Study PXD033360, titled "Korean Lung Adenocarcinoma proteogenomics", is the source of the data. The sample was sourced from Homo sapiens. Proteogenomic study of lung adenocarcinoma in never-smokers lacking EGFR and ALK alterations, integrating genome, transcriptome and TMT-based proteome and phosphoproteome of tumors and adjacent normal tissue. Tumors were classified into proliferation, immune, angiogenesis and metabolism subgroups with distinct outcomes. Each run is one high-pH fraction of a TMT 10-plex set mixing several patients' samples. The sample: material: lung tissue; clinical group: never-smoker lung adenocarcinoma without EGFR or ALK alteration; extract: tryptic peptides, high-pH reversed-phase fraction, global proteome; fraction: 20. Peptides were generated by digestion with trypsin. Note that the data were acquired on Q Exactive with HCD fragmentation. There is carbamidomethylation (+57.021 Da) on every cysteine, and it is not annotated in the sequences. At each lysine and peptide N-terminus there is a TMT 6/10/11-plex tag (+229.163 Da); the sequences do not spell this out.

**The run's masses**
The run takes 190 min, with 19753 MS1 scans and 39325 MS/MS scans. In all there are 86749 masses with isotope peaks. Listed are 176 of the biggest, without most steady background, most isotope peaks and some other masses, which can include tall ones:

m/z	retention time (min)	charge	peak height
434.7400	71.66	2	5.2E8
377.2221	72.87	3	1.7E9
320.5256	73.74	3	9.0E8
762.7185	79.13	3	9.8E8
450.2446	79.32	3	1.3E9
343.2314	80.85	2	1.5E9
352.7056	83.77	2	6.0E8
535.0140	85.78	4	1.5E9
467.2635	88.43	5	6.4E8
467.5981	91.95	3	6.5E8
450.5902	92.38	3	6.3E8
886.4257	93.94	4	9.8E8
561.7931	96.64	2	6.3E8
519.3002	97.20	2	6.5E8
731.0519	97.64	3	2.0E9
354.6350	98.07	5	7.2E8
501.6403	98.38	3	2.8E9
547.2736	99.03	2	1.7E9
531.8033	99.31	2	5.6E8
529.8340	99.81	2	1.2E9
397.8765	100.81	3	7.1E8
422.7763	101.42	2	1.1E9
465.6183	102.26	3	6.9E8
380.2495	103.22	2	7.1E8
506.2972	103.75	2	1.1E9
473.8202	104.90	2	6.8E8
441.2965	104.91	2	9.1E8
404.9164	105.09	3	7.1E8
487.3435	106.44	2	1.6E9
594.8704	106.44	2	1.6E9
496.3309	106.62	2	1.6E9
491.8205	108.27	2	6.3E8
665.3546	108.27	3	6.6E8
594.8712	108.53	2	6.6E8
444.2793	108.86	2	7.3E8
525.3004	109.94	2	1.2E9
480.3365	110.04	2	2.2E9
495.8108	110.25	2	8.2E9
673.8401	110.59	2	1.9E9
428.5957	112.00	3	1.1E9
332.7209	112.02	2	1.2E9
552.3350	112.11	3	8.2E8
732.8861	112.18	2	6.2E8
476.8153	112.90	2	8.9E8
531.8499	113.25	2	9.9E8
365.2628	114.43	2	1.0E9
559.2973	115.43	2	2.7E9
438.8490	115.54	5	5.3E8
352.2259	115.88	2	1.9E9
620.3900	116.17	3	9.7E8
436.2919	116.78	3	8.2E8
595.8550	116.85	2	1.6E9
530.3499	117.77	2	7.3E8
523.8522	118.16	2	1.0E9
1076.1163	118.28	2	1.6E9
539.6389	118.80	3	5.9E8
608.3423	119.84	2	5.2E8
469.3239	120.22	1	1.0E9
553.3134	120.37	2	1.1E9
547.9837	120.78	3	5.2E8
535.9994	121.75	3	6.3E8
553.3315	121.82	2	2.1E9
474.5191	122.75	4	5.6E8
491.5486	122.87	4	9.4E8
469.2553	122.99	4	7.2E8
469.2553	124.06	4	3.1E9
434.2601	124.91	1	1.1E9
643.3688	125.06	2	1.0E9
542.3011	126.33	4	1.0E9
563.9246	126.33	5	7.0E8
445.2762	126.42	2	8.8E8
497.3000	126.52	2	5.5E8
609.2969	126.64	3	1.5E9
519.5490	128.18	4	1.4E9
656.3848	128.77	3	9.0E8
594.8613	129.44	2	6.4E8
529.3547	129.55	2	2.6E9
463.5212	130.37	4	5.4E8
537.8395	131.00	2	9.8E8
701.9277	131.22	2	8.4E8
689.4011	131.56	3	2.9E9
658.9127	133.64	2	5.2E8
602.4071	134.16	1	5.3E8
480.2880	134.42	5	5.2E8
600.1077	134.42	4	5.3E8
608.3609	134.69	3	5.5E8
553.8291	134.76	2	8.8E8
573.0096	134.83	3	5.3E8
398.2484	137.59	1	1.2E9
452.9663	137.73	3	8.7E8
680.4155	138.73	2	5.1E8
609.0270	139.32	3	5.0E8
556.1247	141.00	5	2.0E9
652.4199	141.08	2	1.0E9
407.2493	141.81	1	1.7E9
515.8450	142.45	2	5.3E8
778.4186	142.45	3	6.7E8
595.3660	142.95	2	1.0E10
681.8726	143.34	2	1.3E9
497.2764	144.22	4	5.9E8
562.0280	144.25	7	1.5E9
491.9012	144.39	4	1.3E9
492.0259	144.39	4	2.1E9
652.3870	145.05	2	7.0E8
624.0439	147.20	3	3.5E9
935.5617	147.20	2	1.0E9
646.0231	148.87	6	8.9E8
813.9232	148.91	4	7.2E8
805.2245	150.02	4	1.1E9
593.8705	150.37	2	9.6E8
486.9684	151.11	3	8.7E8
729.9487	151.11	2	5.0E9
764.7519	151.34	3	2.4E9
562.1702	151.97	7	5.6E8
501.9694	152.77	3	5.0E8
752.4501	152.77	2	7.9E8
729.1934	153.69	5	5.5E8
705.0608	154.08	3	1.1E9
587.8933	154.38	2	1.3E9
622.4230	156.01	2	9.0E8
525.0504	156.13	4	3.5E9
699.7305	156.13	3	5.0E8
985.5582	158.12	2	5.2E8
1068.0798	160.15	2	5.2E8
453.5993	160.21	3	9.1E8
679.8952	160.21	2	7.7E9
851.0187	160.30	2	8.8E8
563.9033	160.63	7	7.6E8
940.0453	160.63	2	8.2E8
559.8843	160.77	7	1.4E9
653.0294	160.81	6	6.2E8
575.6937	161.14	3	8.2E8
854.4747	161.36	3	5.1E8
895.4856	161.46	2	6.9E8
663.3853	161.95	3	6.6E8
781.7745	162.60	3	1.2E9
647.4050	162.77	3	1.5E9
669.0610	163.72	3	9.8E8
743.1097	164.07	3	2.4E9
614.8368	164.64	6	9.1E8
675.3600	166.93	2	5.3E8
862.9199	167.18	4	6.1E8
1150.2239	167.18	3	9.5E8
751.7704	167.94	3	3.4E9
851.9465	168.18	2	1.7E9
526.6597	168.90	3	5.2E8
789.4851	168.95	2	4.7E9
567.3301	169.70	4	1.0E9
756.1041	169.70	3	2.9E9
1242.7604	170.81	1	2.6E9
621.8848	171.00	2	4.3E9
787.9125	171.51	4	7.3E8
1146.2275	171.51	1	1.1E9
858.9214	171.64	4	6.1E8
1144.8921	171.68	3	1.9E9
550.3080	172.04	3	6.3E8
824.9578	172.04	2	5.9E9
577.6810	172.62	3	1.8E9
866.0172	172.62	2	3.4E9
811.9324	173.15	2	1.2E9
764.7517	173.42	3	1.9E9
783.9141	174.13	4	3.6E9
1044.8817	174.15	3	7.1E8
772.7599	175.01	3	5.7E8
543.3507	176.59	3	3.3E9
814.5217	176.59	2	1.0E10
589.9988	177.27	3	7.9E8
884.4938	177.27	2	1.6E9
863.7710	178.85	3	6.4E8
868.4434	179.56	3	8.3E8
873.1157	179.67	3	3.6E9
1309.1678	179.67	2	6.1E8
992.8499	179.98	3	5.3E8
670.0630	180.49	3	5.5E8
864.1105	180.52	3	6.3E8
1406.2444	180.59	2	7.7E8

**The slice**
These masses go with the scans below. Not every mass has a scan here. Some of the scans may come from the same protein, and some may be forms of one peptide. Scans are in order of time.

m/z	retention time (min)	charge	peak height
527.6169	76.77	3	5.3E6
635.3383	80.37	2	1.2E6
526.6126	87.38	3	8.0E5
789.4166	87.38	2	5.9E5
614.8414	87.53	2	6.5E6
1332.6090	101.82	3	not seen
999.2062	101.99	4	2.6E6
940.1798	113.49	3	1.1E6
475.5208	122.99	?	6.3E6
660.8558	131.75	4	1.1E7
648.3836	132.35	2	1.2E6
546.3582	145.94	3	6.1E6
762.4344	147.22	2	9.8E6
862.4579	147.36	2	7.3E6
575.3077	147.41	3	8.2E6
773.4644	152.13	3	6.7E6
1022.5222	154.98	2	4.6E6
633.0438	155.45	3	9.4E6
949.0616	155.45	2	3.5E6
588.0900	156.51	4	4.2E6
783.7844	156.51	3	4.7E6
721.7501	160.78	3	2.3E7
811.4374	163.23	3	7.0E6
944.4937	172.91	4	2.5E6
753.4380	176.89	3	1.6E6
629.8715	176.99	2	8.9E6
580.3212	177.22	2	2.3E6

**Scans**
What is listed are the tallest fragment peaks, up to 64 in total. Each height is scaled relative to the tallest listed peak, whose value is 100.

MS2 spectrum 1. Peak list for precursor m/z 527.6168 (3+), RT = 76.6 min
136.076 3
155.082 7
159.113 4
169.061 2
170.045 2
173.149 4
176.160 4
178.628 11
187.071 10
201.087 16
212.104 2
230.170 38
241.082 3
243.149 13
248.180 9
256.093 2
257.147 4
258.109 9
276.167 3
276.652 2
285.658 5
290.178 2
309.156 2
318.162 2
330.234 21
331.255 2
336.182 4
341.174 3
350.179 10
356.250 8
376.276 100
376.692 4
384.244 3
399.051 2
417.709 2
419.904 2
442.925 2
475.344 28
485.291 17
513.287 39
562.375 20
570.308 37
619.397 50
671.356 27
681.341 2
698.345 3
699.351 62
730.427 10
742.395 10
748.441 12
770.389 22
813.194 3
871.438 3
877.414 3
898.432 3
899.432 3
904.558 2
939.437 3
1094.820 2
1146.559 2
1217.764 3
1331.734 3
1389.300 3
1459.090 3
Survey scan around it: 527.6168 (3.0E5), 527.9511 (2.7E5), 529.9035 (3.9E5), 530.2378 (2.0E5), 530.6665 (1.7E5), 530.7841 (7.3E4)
Likeliest peptide: no reliable match

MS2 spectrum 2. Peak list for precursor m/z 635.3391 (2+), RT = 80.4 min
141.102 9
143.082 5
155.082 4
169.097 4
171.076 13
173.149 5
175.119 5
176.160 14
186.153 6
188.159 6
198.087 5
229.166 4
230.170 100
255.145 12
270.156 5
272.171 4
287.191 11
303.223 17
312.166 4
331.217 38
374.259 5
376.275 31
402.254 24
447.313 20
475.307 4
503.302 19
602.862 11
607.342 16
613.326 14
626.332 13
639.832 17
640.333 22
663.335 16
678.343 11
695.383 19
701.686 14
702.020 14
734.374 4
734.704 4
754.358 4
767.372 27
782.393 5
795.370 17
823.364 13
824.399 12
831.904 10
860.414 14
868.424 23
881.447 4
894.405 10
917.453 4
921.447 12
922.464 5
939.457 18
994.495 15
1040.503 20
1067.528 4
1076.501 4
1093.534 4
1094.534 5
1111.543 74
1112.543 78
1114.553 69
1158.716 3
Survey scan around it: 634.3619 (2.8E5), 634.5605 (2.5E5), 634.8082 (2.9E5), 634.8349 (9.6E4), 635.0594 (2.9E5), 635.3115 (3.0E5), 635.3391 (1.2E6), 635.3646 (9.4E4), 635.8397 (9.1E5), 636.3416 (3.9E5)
Likeliest peptide: TATCCAK
Confidence in the match: secure, 99%
Next best: none found
Interpreted peaks: 376.275 = y(1), 447.313 = y(2), 607.342 = y(3), 767.372 = y(4), 868.424 = y(5), 939.457 = y(6), 331.217 = b(1), 402.254 = b(2), 503.302 = b(3), 663.335 = b(4), 823.364 = b(5), 894.405 = b(6), 921.447 = y(6)-H2O, 303.223 = a(1), 374.259 = a(2), 475.307 = a(3), 795.370 = a(5), 626.332 = parent-H2O^2, 230.170 = tag ion

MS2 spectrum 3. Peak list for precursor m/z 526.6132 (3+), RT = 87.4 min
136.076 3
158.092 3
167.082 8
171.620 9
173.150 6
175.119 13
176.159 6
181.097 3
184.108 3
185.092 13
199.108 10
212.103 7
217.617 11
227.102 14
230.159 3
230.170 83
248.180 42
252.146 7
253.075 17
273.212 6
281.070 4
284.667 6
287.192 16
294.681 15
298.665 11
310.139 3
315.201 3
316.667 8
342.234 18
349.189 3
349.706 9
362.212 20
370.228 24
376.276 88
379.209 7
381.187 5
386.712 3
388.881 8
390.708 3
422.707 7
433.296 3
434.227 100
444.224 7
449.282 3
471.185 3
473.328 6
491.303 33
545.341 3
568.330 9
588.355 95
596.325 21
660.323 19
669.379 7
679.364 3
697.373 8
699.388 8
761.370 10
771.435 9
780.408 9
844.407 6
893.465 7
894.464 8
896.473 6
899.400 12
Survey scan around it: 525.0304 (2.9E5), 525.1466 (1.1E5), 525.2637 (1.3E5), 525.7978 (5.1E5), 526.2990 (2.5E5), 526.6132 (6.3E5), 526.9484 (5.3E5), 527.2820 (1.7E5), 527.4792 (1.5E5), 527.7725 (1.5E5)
Likeliest peptide: GM(ox)PETTQPDK
Confidence in the match: secure, 99%
Next best: none found
Interpreted peaks: 376.276 = y(1), 491.303 = y(2), 588.355 = y(3), 294.681 = y(3)^2, 287.192 = b(1), 434.227 = b(2), 660.323 = b(4), 761.370 = b(5), 699.388 = y(4)-NH3, 349.706 = y(4)-H2O^2, 370.228 = b(2)-CH4SO, 596.325 = b(4)-CH4SO, 697.373 = b(5)-CH4SO, 844.407 = b(6)-H2O, 199.108 = internal-PE-CO, 227.102 = internal-PE, 230.170 = tag ion

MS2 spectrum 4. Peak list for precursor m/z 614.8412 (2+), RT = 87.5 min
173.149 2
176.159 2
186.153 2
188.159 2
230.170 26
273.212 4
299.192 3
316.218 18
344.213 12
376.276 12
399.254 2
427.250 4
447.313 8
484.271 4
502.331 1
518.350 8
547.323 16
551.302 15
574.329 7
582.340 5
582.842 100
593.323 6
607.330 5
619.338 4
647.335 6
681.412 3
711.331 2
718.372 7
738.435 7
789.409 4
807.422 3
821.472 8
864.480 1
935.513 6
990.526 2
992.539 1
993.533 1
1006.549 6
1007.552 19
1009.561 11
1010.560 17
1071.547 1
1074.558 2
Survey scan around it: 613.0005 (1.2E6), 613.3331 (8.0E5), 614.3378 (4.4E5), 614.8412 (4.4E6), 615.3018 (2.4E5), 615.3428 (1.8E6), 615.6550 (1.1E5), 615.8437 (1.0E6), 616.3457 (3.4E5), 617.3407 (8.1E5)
Likeliest peptide: NM(ox)GYAAK
Confidence in the match: secure, 99%
Next best: none found
Interpreted peaks: 376.276 = y(1), 447.313 = y(2), 518.350 = y(3), 681.412 = y(4), 738.435 = y(5), 344.213 = b(1), 711.331 = b(4), 821.472 = y(6)-CH4SO, 427.250 = b(2)-CH4SO, 484.271 = b(3)-CH4SO, 647.335 = b(4)-CH4SO, 718.372 = b(5)-CH4SO, 789.409 = b(6)-CH4SO, 316.218 = a(1), 582.842 = parent-CH4SO^2, 230.170 = tag ion

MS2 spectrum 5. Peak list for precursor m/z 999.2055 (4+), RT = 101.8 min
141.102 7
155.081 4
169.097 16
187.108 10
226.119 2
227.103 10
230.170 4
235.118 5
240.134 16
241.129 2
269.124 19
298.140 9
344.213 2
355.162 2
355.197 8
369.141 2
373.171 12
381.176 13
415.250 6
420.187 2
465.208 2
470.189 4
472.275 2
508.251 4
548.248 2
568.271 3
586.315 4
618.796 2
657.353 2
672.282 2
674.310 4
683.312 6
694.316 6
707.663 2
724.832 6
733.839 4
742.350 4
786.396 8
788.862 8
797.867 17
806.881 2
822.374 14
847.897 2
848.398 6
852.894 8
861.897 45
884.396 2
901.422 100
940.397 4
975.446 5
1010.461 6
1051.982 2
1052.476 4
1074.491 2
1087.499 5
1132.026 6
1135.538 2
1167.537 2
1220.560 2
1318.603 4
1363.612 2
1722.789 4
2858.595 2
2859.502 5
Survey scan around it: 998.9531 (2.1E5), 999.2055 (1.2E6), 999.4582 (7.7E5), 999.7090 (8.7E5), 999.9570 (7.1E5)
Likeliest peptide: NAGNAEDPHTETQQPEATAAATSNPSSM(ox)TDTPGNPAAP
Confidence in the match: secure, 98%
Next best: none found
Interpreted peaks: 187.108 = y(2), 355.197 = y(4), 344.213 = b(1), 415.250 = b(2), 472.275 = b(3), 586.315 = b(4), 657.353 = b(5), 786.396 = b(6), 901.422 = b(7), 1135.538 = b(9), 568.271 = b(9)^2, 618.796 = b(10)^2, 683.312 = b(11)^2, 733.839 = b(12)^2, 797.867 = b(13)^2, 1722.789 = b(14), 861.897 = b(14)^2, 1010.461 = b(17)^2, 1132.026 = b(20)^2, 1167.537 = b(21)^2, 1318.603 = b(24)^2, 169.097 = y(2)-H2O, 240.134 = y(3)-H2O, 884.396 = b(7)-NH3, 674.310 = b(11)-H2O^2, 724.832 = b(12)-H2O^2, 788.862 = b(13)-H2O^2, 852.894 = b(14)-H2O^2, 1051.982 = b(18)-H2O^2, 1052.476 = b(18)-NH3^2, 1087.499 = b(19)-H2O^2, 155.081 = internal-PG, 226.119 = internal-QP, 227.103 = internal-PE, 235.118 = internal-PH, 269.124 = internal-PGN, 298.140 = internal-PEA, 355.162 = internal-QPE, 373.171 = internal-EATA, 465.208 = internal-PHTE, 508.251 = internal-PGNPAA, 694.316 = internal-PHTETQ, 230.170 = tag ion

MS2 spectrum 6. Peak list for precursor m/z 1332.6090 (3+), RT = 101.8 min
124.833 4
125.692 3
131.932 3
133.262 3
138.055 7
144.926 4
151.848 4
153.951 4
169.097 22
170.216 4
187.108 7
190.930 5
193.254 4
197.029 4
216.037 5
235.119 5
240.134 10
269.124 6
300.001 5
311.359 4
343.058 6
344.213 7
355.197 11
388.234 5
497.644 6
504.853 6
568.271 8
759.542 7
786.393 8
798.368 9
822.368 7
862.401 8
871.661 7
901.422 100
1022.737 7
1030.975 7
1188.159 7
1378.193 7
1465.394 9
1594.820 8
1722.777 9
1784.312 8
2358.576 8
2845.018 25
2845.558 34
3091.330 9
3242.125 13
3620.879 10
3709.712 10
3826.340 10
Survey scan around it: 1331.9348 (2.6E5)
Likeliest peptide: NAGNAEDPHTETQQPEATAAATSNPSSMTDTP(ox)GNPAAP at M+2
Confidence in the match: uncertain, 40%
Next best: NAGNAEDPHTETQQPEATAAATSNPSSM(ox)TDTPGNPAAP at M+2 [outside chance, 15%]; other [uncertain, 45%]
Interpreted peaks (best match): 187.108 = y(2), 355.197 = y(4), 344.213 = b(1), 786.393 = b(6), 901.422 = b(7), 568.271 = b(9)^2, 1722.777 = b(14), 169.097 = y(2)-H2O, 240.134 = y(3)-H2O, 269.124 = internal-GNP

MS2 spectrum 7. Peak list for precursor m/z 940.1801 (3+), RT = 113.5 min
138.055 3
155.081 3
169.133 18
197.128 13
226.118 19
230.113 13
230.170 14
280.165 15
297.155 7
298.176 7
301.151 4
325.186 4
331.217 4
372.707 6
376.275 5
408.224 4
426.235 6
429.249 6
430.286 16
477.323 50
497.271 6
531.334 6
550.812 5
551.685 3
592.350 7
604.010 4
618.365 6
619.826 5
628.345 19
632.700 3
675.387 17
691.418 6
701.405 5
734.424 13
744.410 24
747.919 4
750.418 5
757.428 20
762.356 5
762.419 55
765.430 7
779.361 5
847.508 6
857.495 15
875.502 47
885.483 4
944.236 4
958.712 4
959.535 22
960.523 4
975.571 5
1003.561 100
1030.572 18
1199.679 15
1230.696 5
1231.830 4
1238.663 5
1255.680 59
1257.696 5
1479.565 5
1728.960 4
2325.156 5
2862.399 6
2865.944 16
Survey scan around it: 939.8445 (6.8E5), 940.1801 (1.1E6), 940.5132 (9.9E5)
Likeliest peptide: TVTSGSIQPVTQAPQAGQM(ox)VDTK
Confidence in the match: probable, 90%
Next best: none found
Interpreted peaks: 376.275 = y(1), 477.323 = y(2), 592.350 = y(3), 691.418 = y(4), 331.217 = b(1), 430.286 = b(2), 531.334 = b(3), 618.365 = b(4), 675.387 = b(5), 762.419 = b(6), 875.502 = b(7), 1003.561 = b(8), 1199.679 = b(10), 959.535 = y(7)-CH4SO, 1030.572 = y(8)-CH4SO, 1255.680 = y(10)-CH4SO, 744.410 = b(6)-H2O, 857.495 = b(7)-H2O, 2325.156 = b(21)-NH3, 734.424 = a(6), 847.508 = a(7), 975.571 = a(8), 169.133 = internal-PV-CO, 197.128 = internal-PV, 226.118 = internal-QP, 230.113 = internal-TQ, 280.165 = internal-PVT-H2O, 297.155 = internal-QAP, 298.176 = internal-PVT, 301.151 = internal-TQA, 325.186 = internal-QPV, 426.235 = internal-SIQP, 497.271 = internal-PVTQA, 230.170 = tag ion

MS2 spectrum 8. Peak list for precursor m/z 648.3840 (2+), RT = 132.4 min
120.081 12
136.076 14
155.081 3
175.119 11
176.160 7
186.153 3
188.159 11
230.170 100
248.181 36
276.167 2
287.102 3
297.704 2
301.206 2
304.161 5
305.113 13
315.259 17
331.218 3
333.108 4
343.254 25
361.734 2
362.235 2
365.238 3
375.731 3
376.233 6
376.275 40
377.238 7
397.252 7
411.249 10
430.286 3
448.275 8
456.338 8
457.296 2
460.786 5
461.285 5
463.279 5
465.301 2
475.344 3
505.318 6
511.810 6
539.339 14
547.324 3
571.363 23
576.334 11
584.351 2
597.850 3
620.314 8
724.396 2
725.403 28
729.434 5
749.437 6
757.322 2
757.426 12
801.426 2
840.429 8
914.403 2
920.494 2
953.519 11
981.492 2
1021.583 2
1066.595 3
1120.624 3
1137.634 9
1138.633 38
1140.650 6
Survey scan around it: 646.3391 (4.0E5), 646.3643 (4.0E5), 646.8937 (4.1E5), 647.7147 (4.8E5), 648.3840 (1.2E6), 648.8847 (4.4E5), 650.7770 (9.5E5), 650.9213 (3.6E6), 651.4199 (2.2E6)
Likeliest peptide: LIDGEYK
Confidence in the match: secure, 98%
Next best: none found
Interpreted peaks: 376.275 = y(1), 539.339 = y(2), 725.403 = y(4), 840.429 = y(5), 953.519 = y(6), 343.254 = b(1), 456.338 = b(2), 571.363 = b(3), 757.426 = b(5), 920.494 = b(6), 315.259 = a(1), 729.434 = a(5), 136.076 = imm Y, 230.170 = tag ion

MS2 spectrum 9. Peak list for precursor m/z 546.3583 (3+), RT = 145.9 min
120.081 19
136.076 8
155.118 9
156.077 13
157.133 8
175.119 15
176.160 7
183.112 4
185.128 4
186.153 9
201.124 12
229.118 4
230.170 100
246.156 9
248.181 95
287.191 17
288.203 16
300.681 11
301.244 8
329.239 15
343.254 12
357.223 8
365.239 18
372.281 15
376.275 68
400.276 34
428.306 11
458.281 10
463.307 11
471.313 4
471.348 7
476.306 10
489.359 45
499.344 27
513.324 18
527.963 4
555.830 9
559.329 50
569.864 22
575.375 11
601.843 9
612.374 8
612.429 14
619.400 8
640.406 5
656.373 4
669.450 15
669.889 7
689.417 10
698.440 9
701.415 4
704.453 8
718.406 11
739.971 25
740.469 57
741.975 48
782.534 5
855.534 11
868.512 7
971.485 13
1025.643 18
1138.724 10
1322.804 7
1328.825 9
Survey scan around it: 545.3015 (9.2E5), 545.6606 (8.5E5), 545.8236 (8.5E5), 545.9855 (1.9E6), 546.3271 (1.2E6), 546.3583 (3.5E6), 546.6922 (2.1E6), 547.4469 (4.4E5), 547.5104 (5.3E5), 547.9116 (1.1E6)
Likeliest peptide: VLGLRRSLPAVAR
Confidence in the match: uncertain, 50%
Next best: other [uncertain, 50%]
Interpreted peaks: 175.119 = y(1), 246.156 = y(2), 513.324 = y(5), 357.223 = y(7)^2, 1025.643 = y(9), 1138.724 = y(10), 569.864 = y(10)^2, 329.239 = b(1), 499.344 = b(3), 612.429 = b(4), 301.244 = a(1), 471.348 = a(3), 230.170 = tag ion

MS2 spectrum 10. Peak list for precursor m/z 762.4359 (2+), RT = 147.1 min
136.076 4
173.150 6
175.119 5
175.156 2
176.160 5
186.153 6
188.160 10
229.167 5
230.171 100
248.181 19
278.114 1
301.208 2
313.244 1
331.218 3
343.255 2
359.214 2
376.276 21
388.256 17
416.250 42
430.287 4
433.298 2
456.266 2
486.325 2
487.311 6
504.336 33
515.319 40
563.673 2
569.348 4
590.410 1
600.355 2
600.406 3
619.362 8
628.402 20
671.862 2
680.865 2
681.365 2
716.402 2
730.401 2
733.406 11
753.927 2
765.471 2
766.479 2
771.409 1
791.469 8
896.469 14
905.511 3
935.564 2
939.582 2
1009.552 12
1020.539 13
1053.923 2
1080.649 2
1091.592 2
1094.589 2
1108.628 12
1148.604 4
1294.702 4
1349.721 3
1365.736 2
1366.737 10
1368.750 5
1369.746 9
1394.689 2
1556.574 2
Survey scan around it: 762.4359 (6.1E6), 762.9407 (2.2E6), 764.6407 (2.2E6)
Likeliest peptide: WVIYNDQK
Confidence in the match: secure, 99%
Next best: none found
Interpreted peaks: 376.276 = y(1), 504.336 = y(2), 619.362 = y(3), 733.406 = y(4), 896.469 = y(5), 1009.552 = y(6), 1108.628 = y(7), 416.250 = b(1), 515.319 = b(2), 628.402 = b(3), 791.469 = b(4), 905.511 = b(5), 1020.539 = b(6), 1148.604 = b(7), 486.325 = y(2)-H2O, 487.311 = y(2)-NH3, 1091.592 = y(7)-NH3, 388.256 = a(1), 600.406 = a(3), 753.927 = parent-NH3^2, 278.114 = internal-YN, 136.076 = imm Y, 230.171 = tag ion

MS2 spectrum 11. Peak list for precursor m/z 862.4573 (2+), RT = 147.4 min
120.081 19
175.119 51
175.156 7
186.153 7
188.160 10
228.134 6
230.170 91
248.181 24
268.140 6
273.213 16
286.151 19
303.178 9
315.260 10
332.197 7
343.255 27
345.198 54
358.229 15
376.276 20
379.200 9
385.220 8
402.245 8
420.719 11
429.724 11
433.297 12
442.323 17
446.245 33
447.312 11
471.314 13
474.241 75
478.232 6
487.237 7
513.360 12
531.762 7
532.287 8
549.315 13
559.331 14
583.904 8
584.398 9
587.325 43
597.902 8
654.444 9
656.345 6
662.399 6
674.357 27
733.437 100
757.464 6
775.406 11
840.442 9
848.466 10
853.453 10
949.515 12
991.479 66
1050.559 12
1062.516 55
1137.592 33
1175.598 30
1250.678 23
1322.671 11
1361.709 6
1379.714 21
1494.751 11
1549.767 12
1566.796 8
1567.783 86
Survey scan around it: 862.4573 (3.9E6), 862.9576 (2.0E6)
Likeliest peptide: DEISTTDAIFVQR
Confidence in the match: secure, 99%
Next best: none found
Interpreted peaks: 175.119 = y(1), 303.178 = y(2), 402.245 = y(3), 549.315 = y(4), 662.399 = y(5), 733.437 = y(6), 848.466 = y(7), 949.515 = y(8), 1050.559 = y(9), 1137.592 = y(10), 1250.678 = y(11), 1379.714 = y(12), 345.198 = b(1), 474.241 = b(2), 587.325 = b(3), 674.357 = b(4), 775.406 = b(5), 991.479 = b(7), 1062.516 = b(8), 1175.598 = b(9), 1322.671 = b(10), 286.151 = y(2)-NH3, 385.220 = y(3)-NH3, 532.287 = y(4)-NH3, 1361.709 = y(12)-H2O, 656.345 = b(4)-H2O, 446.245 = a(2), 559.331 = a(3), 853.453 = parent-H2O^2, 228.134 = internal-VQ, 332.197 = internal-AIF, 120.081 = imm F, 230.170 = tag ion

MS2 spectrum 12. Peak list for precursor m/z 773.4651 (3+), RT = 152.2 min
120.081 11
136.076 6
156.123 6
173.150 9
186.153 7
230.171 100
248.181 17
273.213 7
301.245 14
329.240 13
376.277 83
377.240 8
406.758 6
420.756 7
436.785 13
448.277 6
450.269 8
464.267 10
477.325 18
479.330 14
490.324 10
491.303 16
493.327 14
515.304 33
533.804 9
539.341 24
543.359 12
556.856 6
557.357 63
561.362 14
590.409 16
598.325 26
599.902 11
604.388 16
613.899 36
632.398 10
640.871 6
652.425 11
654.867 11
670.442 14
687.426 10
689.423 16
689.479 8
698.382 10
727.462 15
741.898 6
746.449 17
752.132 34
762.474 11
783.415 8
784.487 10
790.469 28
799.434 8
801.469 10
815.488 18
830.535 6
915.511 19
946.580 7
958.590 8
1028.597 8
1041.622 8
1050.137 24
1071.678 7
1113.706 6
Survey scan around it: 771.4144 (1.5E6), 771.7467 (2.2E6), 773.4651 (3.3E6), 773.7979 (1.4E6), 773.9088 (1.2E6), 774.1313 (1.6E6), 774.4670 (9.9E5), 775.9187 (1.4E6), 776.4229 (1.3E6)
Likeliest peptide: VADKIQLINNM(ox)LDK
Confidence in the match: secure, 99%
Next best: none found
Interpreted peaks: 376.277 = y(1), 491.303 = y(2), 604.388 = y(3), 329.240 = b(1), 515.304 = b(3), 436.785 = b(4)^2, 493.327 = b(5)^2, 1113.706 = b(6), 557.357 = b(6)^2, 613.899 = b(7)^2, 670.442 = b(8)^2, 727.462 = b(9)^2, 784.487 = b(10)^2, 687.426 = y(4)-CH4SO, 801.469 = y(5)-CH4SO, 915.511 = y(6)-CH4SO, 1028.597 = y(7)-CH4SO, 301.245 = a(1), 752.132 = parent-CH4SO^3, 230.171 = tag ion

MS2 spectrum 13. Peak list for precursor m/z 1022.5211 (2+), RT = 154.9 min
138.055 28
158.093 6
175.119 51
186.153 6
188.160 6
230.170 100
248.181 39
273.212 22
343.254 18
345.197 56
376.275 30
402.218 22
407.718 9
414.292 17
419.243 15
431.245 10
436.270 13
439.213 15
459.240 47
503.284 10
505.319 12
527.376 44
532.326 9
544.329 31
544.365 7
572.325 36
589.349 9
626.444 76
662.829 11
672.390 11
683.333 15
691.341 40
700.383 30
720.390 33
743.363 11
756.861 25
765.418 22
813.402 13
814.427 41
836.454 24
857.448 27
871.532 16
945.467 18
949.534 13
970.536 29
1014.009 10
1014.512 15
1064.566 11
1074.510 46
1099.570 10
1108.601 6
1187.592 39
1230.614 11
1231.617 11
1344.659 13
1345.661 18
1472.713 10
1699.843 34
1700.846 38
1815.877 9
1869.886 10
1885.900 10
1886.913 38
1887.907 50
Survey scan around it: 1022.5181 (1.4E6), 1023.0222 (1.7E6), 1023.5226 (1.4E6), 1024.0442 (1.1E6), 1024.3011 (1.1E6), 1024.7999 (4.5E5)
Likeliest peptide: DGGLQNMELHGMIMLR
Confidence in the match: secure, 99%
Next best: none found
Interpreted peaks: 175.119 = y(1), 419.243 = y(3), 532.326 = y(4), 720.390 = y(6), 857.448 = y(7), 970.536 = y(8), 1099.570 = y(9), 1230.614 = y(10), 1344.659 = y(11), 1472.713 = y(12), 1699.843 = y(15), 345.197 = b(1), 402.218 = b(2), 459.240 = b(3), 572.325 = b(4), 700.383 = b(5), 814.427 = b(6), 945.467 = b(7), 1074.510 = b(8), 1187.592 = b(9), 662.829 = b(10)^2, 691.341 = b(11)^2, 756.861 = b(12)^2, 813.402 = b(13)^2, 158.093 = y(1)-NH3, 431.245 = a(3), 544.329 = a(4), 672.390 = a(5), 1014.009 = parent-NH3^2, 439.213 = internal-LHGM, 230.170 = tag ion, 1014.512 = parent-NH3^2 iso1, 1231.617 = y(10) iso1, 1345.661 = y(11) iso1, 1700.846 = y(15) iso1

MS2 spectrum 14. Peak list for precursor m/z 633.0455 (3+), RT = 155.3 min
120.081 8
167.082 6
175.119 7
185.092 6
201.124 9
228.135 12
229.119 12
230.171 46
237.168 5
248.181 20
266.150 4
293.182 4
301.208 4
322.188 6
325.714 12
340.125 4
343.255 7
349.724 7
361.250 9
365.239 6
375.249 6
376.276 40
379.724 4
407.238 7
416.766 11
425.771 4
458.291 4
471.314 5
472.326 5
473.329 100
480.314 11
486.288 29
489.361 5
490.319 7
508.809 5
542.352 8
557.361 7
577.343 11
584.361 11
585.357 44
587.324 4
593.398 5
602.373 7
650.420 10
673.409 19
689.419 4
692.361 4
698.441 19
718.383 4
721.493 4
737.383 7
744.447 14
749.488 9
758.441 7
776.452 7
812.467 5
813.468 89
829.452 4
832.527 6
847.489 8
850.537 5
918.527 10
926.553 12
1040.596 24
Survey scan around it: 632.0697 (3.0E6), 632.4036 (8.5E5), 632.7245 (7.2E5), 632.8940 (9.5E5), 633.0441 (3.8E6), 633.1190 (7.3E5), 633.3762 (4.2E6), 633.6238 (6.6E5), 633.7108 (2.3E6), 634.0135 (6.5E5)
Likeliest peptide: AGQVLDINLAAEPK
Confidence in the match: secure, 99%
Next best: none found
Interpreted peaks: 376.276 = y(1), 473.329 = y(2), 237.168 = y(2)^2, 602.373 = y(3), 673.409 = y(4), 744.447 = y(5), 301.208 = b(1), 486.288 = b(3), 585.357 = b(4), 698.441 = b(5), 813.468 = b(6), 926.553 = b(7), 1040.596 = b(8), 584.361 = y(3)-H2O, 458.291 = a(3), 557.361 = a(4), 201.124 = internal-LD-CO, 228.135 = internal-QV, 229.119 = internal-LD, 230.171 = tag ion

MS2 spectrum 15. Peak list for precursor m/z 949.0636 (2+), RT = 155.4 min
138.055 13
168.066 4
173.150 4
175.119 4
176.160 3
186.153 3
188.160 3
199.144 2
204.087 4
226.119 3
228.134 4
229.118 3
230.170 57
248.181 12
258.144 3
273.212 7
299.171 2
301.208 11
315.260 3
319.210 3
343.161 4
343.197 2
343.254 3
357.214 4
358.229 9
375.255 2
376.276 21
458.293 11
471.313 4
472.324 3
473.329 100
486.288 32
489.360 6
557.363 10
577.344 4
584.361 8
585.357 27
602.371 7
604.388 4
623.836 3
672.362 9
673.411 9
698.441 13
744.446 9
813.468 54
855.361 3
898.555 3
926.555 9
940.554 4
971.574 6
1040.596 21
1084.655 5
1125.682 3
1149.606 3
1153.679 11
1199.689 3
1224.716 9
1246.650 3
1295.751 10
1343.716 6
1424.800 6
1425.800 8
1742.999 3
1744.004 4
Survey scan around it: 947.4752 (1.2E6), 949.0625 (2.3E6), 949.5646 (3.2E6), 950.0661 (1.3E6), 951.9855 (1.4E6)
The same neutral mass as scan 14, in a different charge state and at about the same time. Shared peaks include scan 14's b(6), b(7), b(8), y(1), y(2), y(3), y(4) and y(5).
Likeliest peptide: AGQVLDINLAAEPK
Confidence in the match: secure, 99%
Next best: none found
Interpreted peaks: 376.276 = y(1), 473.329 = y(2), 602.371 = y(3), 673.411 = y(4), 744.446 = y(5), 971.574 = y(7), 1084.655 = y(8), 1199.689 = y(9), 301.208 = b(1), 358.229 = b(2), 486.288 = b(3), 585.357 = b(4), 698.441 = b(5), 813.468 = b(6), 926.555 = b(7), 1040.596 = b(8), 1153.679 = b(9), 1224.716 = b(10), 1295.751 = b(11), 1424.800 = b(12), 584.361 = y(3)-H2O, 273.212 = a(1), 458.293 = a(3), 557.363 = a(4), 898.555 = a(7), 1125.682 = a(9), 940.554 = parent-NH3^2, 228.134 = internal-QV, 229.118 = internal-LD, 299.171 = internal-NLA, 343.161 = internal-DIN, 230.170 = tag ion, 1425.800 = b(12) iso1

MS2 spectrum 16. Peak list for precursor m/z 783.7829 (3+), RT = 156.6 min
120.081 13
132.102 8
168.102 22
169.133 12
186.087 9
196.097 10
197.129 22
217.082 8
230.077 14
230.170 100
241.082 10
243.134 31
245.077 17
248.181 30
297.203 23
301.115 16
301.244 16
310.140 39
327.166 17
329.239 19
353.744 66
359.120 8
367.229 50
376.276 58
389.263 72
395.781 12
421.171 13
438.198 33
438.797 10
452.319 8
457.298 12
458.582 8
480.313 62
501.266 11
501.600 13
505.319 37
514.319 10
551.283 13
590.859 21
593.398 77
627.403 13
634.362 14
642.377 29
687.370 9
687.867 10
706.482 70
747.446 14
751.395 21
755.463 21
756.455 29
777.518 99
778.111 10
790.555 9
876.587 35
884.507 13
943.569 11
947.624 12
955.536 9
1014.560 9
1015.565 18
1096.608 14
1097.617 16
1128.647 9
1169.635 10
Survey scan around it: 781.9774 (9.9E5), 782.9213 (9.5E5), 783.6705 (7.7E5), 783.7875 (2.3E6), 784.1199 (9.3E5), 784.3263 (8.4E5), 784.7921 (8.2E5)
Likeliest peptide: VQGLEQAVDNFEGKK
Confidence in the match: secure, 99%
Next best: none found
Interpreted peaks: 376.276 = y(1), 790.555 = y(3), 395.781 = y(3)^2, 590.859 = y(6)^2, 329.239 = b(1), 457.298 = b(2), 514.319 = b(3), 627.403 = b(4), 884.507 = b(6), 955.536 = b(7), 1169.635 = b(9), 301.244 = a(1), 778.111 = parent-NH3^3, 120.081 = imm F, 230.170 = tag ion

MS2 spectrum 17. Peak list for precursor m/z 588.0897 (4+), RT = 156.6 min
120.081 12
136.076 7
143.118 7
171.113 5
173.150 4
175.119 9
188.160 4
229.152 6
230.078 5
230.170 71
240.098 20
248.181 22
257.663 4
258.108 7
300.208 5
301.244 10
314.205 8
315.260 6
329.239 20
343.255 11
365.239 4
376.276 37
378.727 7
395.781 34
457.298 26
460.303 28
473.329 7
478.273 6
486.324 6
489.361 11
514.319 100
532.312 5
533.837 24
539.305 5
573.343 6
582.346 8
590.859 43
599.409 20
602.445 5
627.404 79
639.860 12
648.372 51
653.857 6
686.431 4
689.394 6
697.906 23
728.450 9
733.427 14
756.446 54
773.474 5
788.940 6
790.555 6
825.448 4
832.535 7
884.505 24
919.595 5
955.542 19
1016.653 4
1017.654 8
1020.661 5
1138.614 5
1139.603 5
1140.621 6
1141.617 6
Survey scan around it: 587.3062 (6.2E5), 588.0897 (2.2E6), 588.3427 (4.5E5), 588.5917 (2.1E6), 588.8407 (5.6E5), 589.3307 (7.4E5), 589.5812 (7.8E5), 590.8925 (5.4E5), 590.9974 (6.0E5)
Same neutral mass as scan 16, at another charge and at about the same time. The peaks in common include that scan's b(3), b(4), b(6), b(7), y(1), y(3), y(3)^2 and y(6)^2.
Likeliest peptide: VQGLEQAVDNFEGKK
Confidence in the match: secure, 99%
Next best: none found
Interpreted peaks: 376.276 = y(1), 790.555 = y(3), 395.781 = y(3)^2, 919.595 = y(4), 460.303 = y(4)^2, 533.837 = y(5)^2, 590.859 = y(6)^2, 648.372 = y(7)^2, 697.906 = y(8)^2, 733.427 = y(9)^2, 329.239 = b(1), 457.298 = b(2), 514.319 = b(3), 627.404 = b(4), 756.446 = b(5), 884.505 = b(6), 955.542 = b(7), 582.346 = y(6)-NH3^2, 639.860 = y(7)-NH3^2, 689.394 = y(8)-NH3^2, 788.940 = y(10)-NH3^2, 301.244 = a(1), 486.324 = a(3), 599.409 = a(4), 728.450 = a(5), 143.118 = internal-GL-CO, 171.113 = internal-GL, 230.078 = internal-DN, 240.098 = internal-EQ-H2O, 258.108 = internal-EQ, 120.081 = imm F, 230.170 = tag ion

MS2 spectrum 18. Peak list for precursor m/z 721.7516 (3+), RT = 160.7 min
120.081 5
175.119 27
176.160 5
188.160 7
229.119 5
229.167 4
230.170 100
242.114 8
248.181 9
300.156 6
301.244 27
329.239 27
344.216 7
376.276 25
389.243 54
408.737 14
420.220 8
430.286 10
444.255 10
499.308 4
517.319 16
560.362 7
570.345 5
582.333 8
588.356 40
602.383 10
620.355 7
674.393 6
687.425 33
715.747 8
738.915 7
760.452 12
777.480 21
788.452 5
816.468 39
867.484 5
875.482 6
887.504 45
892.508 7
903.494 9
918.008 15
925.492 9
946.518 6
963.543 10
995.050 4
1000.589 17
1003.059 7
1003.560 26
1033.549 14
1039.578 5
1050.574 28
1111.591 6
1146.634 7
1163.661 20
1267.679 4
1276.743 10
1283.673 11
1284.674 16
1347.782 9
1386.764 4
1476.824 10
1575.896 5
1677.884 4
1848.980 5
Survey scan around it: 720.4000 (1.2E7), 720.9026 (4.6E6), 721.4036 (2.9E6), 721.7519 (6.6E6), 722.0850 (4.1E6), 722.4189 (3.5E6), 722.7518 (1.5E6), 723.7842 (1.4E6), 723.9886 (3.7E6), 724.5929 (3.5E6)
Likeliest peptide: VTSAVEALLSADSASRK
Confidence in the match: secure, 99%
Next best: none found
Interpreted peaks: 376.276 = y(1), 777.480 = y(5), 389.243 = y(5)^2, 892.508 = y(6), 963.543 = y(7), 1050.574 = y(8), 1163.661 = y(9), 582.333 = y(9)^2, 1276.743 = y(10), 1347.782 = y(11), 674.393 = y(11)^2, 1476.824 = y(12), 738.915 = y(12)^2, 1575.896 = y(13), 788.452 = y(13)^2, 867.484 = y(15)^2, 918.008 = y(16)^2, 329.239 = b(1), 430.286 = b(2), 517.319 = b(3), 588.356 = b(4), 687.425 = b(5), 816.468 = b(6), 887.504 = b(7), 1000.589 = b(8), 1386.764 = b(12), 602.383 = y(3)-NH3, 760.452 = y(5)-NH3, 875.482 = y(6)-NH3, 946.518 = y(7)-NH3, 1033.549 = y(8)-NH3, 1146.634 = y(9)-NH3, 499.308 = b(3)-H2O, 570.345 = b(4)-H2O, 301.244 = a(1), 560.362 = a(4), 715.747 = parent-H2O^3, 229.119 = internal-VE, 300.156 = internal-AVE, 230.170 = tag ion

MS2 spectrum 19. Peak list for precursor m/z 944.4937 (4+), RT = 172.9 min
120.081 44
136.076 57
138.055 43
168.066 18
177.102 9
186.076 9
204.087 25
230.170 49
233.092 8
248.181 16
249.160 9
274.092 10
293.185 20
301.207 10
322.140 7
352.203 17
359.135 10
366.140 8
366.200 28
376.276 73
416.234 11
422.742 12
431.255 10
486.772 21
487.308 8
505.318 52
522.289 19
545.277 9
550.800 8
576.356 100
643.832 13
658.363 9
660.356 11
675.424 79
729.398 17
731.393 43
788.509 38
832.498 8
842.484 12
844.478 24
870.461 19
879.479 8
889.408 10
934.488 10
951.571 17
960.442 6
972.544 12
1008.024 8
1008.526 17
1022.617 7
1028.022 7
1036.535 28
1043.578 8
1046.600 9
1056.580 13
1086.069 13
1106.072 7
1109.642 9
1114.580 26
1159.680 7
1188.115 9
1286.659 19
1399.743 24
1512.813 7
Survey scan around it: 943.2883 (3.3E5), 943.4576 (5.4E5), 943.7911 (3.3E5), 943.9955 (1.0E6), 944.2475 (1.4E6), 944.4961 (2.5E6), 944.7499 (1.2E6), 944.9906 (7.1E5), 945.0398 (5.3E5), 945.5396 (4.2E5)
Likeliest peptide: AFMEALQAGADISMIGQFGVSFYSAYLVAEK at M+2
Confidence in the match: probable, 90%
Next best: none found
Interpreted peaks: 376.276 = y(1), 505.318 = y(2), 576.356 = y(3), 675.424 = y(4), 788.509 = y(5), 951.571 = y(6), 1022.617 = y(7), 1109.642 = y(8), 301.207 = b(1), 487.308 = y(2)-H2O, 322.140 = internal-YSA, 120.081 = imm F, 136.076 = imm Y, 230.170 = tag ion

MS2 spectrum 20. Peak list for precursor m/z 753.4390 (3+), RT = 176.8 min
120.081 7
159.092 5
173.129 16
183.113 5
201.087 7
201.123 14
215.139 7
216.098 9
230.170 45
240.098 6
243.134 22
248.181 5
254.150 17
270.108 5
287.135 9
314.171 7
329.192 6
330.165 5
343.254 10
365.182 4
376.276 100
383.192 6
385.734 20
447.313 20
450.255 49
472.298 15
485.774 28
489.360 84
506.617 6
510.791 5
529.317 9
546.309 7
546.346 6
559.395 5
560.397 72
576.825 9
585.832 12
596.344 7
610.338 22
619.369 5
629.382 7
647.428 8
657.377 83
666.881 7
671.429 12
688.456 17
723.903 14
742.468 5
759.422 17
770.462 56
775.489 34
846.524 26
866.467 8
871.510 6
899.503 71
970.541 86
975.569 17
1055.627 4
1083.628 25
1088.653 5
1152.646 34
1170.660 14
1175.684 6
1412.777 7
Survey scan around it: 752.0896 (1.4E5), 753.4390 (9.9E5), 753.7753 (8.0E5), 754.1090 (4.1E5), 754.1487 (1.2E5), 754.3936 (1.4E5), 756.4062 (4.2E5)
Likeliest peptide: LEGQLEALSLEASQALK
Confidence in the match: secure, 99%
Next best: none found
Interpreted peaks: 376.276 = y(1), 489.360 = y(2), 560.397 = y(3), 688.456 = y(4), 775.489 = y(5), 846.524 = y(6), 975.569 = y(7), 1088.653 = y(8), 1175.684 = y(9), 596.344 = y(15)^3, 343.254 = b(1), 472.298 = b(2), 529.317 = b(3), 657.377 = b(4), 770.462 = b(5), 899.503 = b(6), 970.541 = b(7), 1083.628 = b(8), 1170.660 = b(9), 1412.777 = b(11), 671.429 = y(4)-NH3, 1152.646 = b(9)-H2O, 629.382 = a(4), 742.468 = a(5), 871.510 = a(6), 1055.627 = a(8), 173.129 = internal-LS-CO, 183.113 = internal-LS-H2O, 201.087 = internal-EA, 201.123 = internal-LS, 215.139 = internal-LE-CO, 216.098 = internal-SQ, 243.134 = internal-LE, 287.135 = internal-ASQ, 314.171 = internal-LEA, 330.165 = internal-SLE, 230.170 = tag ion

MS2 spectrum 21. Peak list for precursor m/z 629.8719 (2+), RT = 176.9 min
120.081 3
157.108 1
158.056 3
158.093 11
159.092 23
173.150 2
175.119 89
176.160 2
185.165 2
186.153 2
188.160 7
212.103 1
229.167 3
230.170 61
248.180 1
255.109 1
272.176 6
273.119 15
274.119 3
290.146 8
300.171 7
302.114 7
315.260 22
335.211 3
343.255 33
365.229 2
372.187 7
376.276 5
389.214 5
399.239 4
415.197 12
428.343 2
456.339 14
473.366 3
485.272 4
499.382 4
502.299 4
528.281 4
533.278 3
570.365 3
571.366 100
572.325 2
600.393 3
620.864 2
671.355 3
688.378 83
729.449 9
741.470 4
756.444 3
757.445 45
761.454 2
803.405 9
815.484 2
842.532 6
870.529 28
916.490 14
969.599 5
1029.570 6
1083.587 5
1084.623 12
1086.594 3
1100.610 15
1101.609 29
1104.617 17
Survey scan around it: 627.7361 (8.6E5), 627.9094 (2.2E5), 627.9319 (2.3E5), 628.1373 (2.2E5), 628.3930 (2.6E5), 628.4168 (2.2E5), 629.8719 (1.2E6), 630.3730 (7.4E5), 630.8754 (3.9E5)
Likeliest peptide: LLDWLVDR
Confidence in the match: secure, 99%
Next best: none found
Interpreted peaks: 175.119 = y(1), 290.146 = y(2), 389.214 = y(3), 502.299 = y(4), 688.378 = y(5), 803.405 = y(6), 916.490 = y(7), 343.255 = b(1), 456.339 = b(2), 571.366 = b(3), 757.445 = b(4), 870.529 = b(5), 969.599 = b(6), 1084.623 = b(7), 157.108 = y(1)-H2O, 158.093 = y(1)-NH3, 273.119 = y(2)-NH3, 372.187 = y(3)-NH3, 485.272 = y(4)-NH3, 671.355 = y(5)-NH3, 315.260 = a(1), 428.343 = a(2), 729.449 = a(4), 842.532 = a(5), 620.864 = parent-H2O^2, 272.176 = internal-WL-CO, 274.119 = internal-DW-CO, 300.171 = internal-WL, 302.114 = internal-DW, 399.239 = internal-WLV, 415.197 = internal-LDW, 528.281 = internal-LDWL, 159.092 = imm W, 230.170 = tag ion

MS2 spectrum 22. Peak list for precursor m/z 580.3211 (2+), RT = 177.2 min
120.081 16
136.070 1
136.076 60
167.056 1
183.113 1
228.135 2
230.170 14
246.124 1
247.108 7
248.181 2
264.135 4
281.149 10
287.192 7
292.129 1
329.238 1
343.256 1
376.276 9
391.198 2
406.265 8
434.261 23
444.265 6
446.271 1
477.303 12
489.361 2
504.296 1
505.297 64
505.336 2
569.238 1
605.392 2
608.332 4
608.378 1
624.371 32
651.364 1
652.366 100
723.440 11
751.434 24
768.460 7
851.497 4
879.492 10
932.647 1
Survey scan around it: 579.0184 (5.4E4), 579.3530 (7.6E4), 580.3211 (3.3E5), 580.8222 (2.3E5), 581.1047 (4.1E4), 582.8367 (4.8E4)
Likeliest peptide: GFAFVQYV
Confidence in the match: secure, 98%
Next best: none found
Interpreted peaks: 281.149 = y(2), 287.192 = b(1), 434.261 = b(2), 505.297 = b(3), 652.366 = b(4), 751.434 = b(5), 879.492 = b(6), 391.198 = y(3)-H2O, 406.265 = a(2), 477.303 = a(3), 624.371 = a(4), 723.440 = a(5), 851.497 = a(6), 228.135 = internal-VQ, 264.135 = internal-QY-CO, 292.129 = internal-QY, 120.081 = imm F, 136.076 = imm Y, 230.170 = tag ion

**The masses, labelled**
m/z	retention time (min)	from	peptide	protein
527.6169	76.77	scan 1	unknown	-
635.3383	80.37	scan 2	TATCCAK	PGK1 (or a close relative)
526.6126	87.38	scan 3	GM(ox)PETTQPDK	BAG3
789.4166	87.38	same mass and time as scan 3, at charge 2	GM(ox)PETTQPDK	BAG3
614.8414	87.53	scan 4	NM(ox)GYAAK	CHMP4B
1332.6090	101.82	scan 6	NAGNAEDPHTETQQPEATAAATSNPSSMTDTP(ox)GNPAAP at M+2 (only a guess)	BAG3, if the peptide is right
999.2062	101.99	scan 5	NAGNAEDPHTETQQPEATAAATSNPSSM(ox)TDTPGNPAAP	BAG3
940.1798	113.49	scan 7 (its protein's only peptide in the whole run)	TVTSGSIQPVTQAPQAGQM(ox)VDTK	RAB11FIP5 (rests on one peptide)
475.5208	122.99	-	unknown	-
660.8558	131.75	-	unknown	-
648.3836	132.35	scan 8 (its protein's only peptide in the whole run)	LIDGEYK	ITIH5 (rests on one peptide)
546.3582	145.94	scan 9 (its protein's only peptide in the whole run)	VLGLRRSLPAVAR (only a guess)	GASK1A, if the peptide is right (rests on one peptide)
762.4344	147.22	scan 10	WVIYNDQK	USP5
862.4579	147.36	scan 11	DEISTTDAIFVQR	SERPINE1
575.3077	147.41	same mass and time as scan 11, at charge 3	DEISTTDAIFVQR	SERPINE1
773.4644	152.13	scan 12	VADKIQLINNM(ox)LDK	PGK1
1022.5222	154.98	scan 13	DGGLQNMELHGMIMLR	ARCN1
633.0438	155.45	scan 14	AGQVLDINLAAEPK	HNRNPC
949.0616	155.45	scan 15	AGQVLDINLAAEPK	HNRNPC
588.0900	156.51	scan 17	VQGLEQAVDNFEGKK	BAG3
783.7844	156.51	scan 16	VQGLEQAVDNFEGKK	BAG3
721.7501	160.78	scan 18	VTSAVEALLSADSASRK	USP5
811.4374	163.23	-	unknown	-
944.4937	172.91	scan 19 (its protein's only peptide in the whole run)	AFMEALQAGADISMIGQFGVSFYSAYLVAEK at M+2	HSP90AA2P (rests on one peptide)
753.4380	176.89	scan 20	LEGQLEALSLEASQALK	GOLGA3
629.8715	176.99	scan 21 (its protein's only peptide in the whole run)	LLDWLVDR	CDK5RAP3 (rests on one peptide)
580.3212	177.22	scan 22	GFAFVQYV	HNRNPC

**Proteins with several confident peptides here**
- Scans 2 and 12: 2 peptides of Phosphoglycerate kinase 1 (PGK1, P00558). These scans cover residues 217-230 and 376-382 of its 417 residues. 1 of the peptides could also come from a close relative.
- Scans 3, 5, 16 and 17: 3 peptides of BAG family molecular chaperone regulator 3 (BAG3, O95817). These scans cover residues 140-149, 432-446 and 538-575 of its 575 residues. Scan 6 may belong here too.
- Scans 10 and 18: 2 peptides of Ubiquitin carboxyl-terminal hydrolase 5 (USP5, P45974). These scans cover residues 147-163 and 829-836 of its 858 residues.
- Scans 14, 15 and 22: 2 peptides of Heterogeneous nuclear ribonucleoproteins C1/C2 (HNRNPC, P07910). These scans cover residues 51-58 and 76-89 of its 306 residues.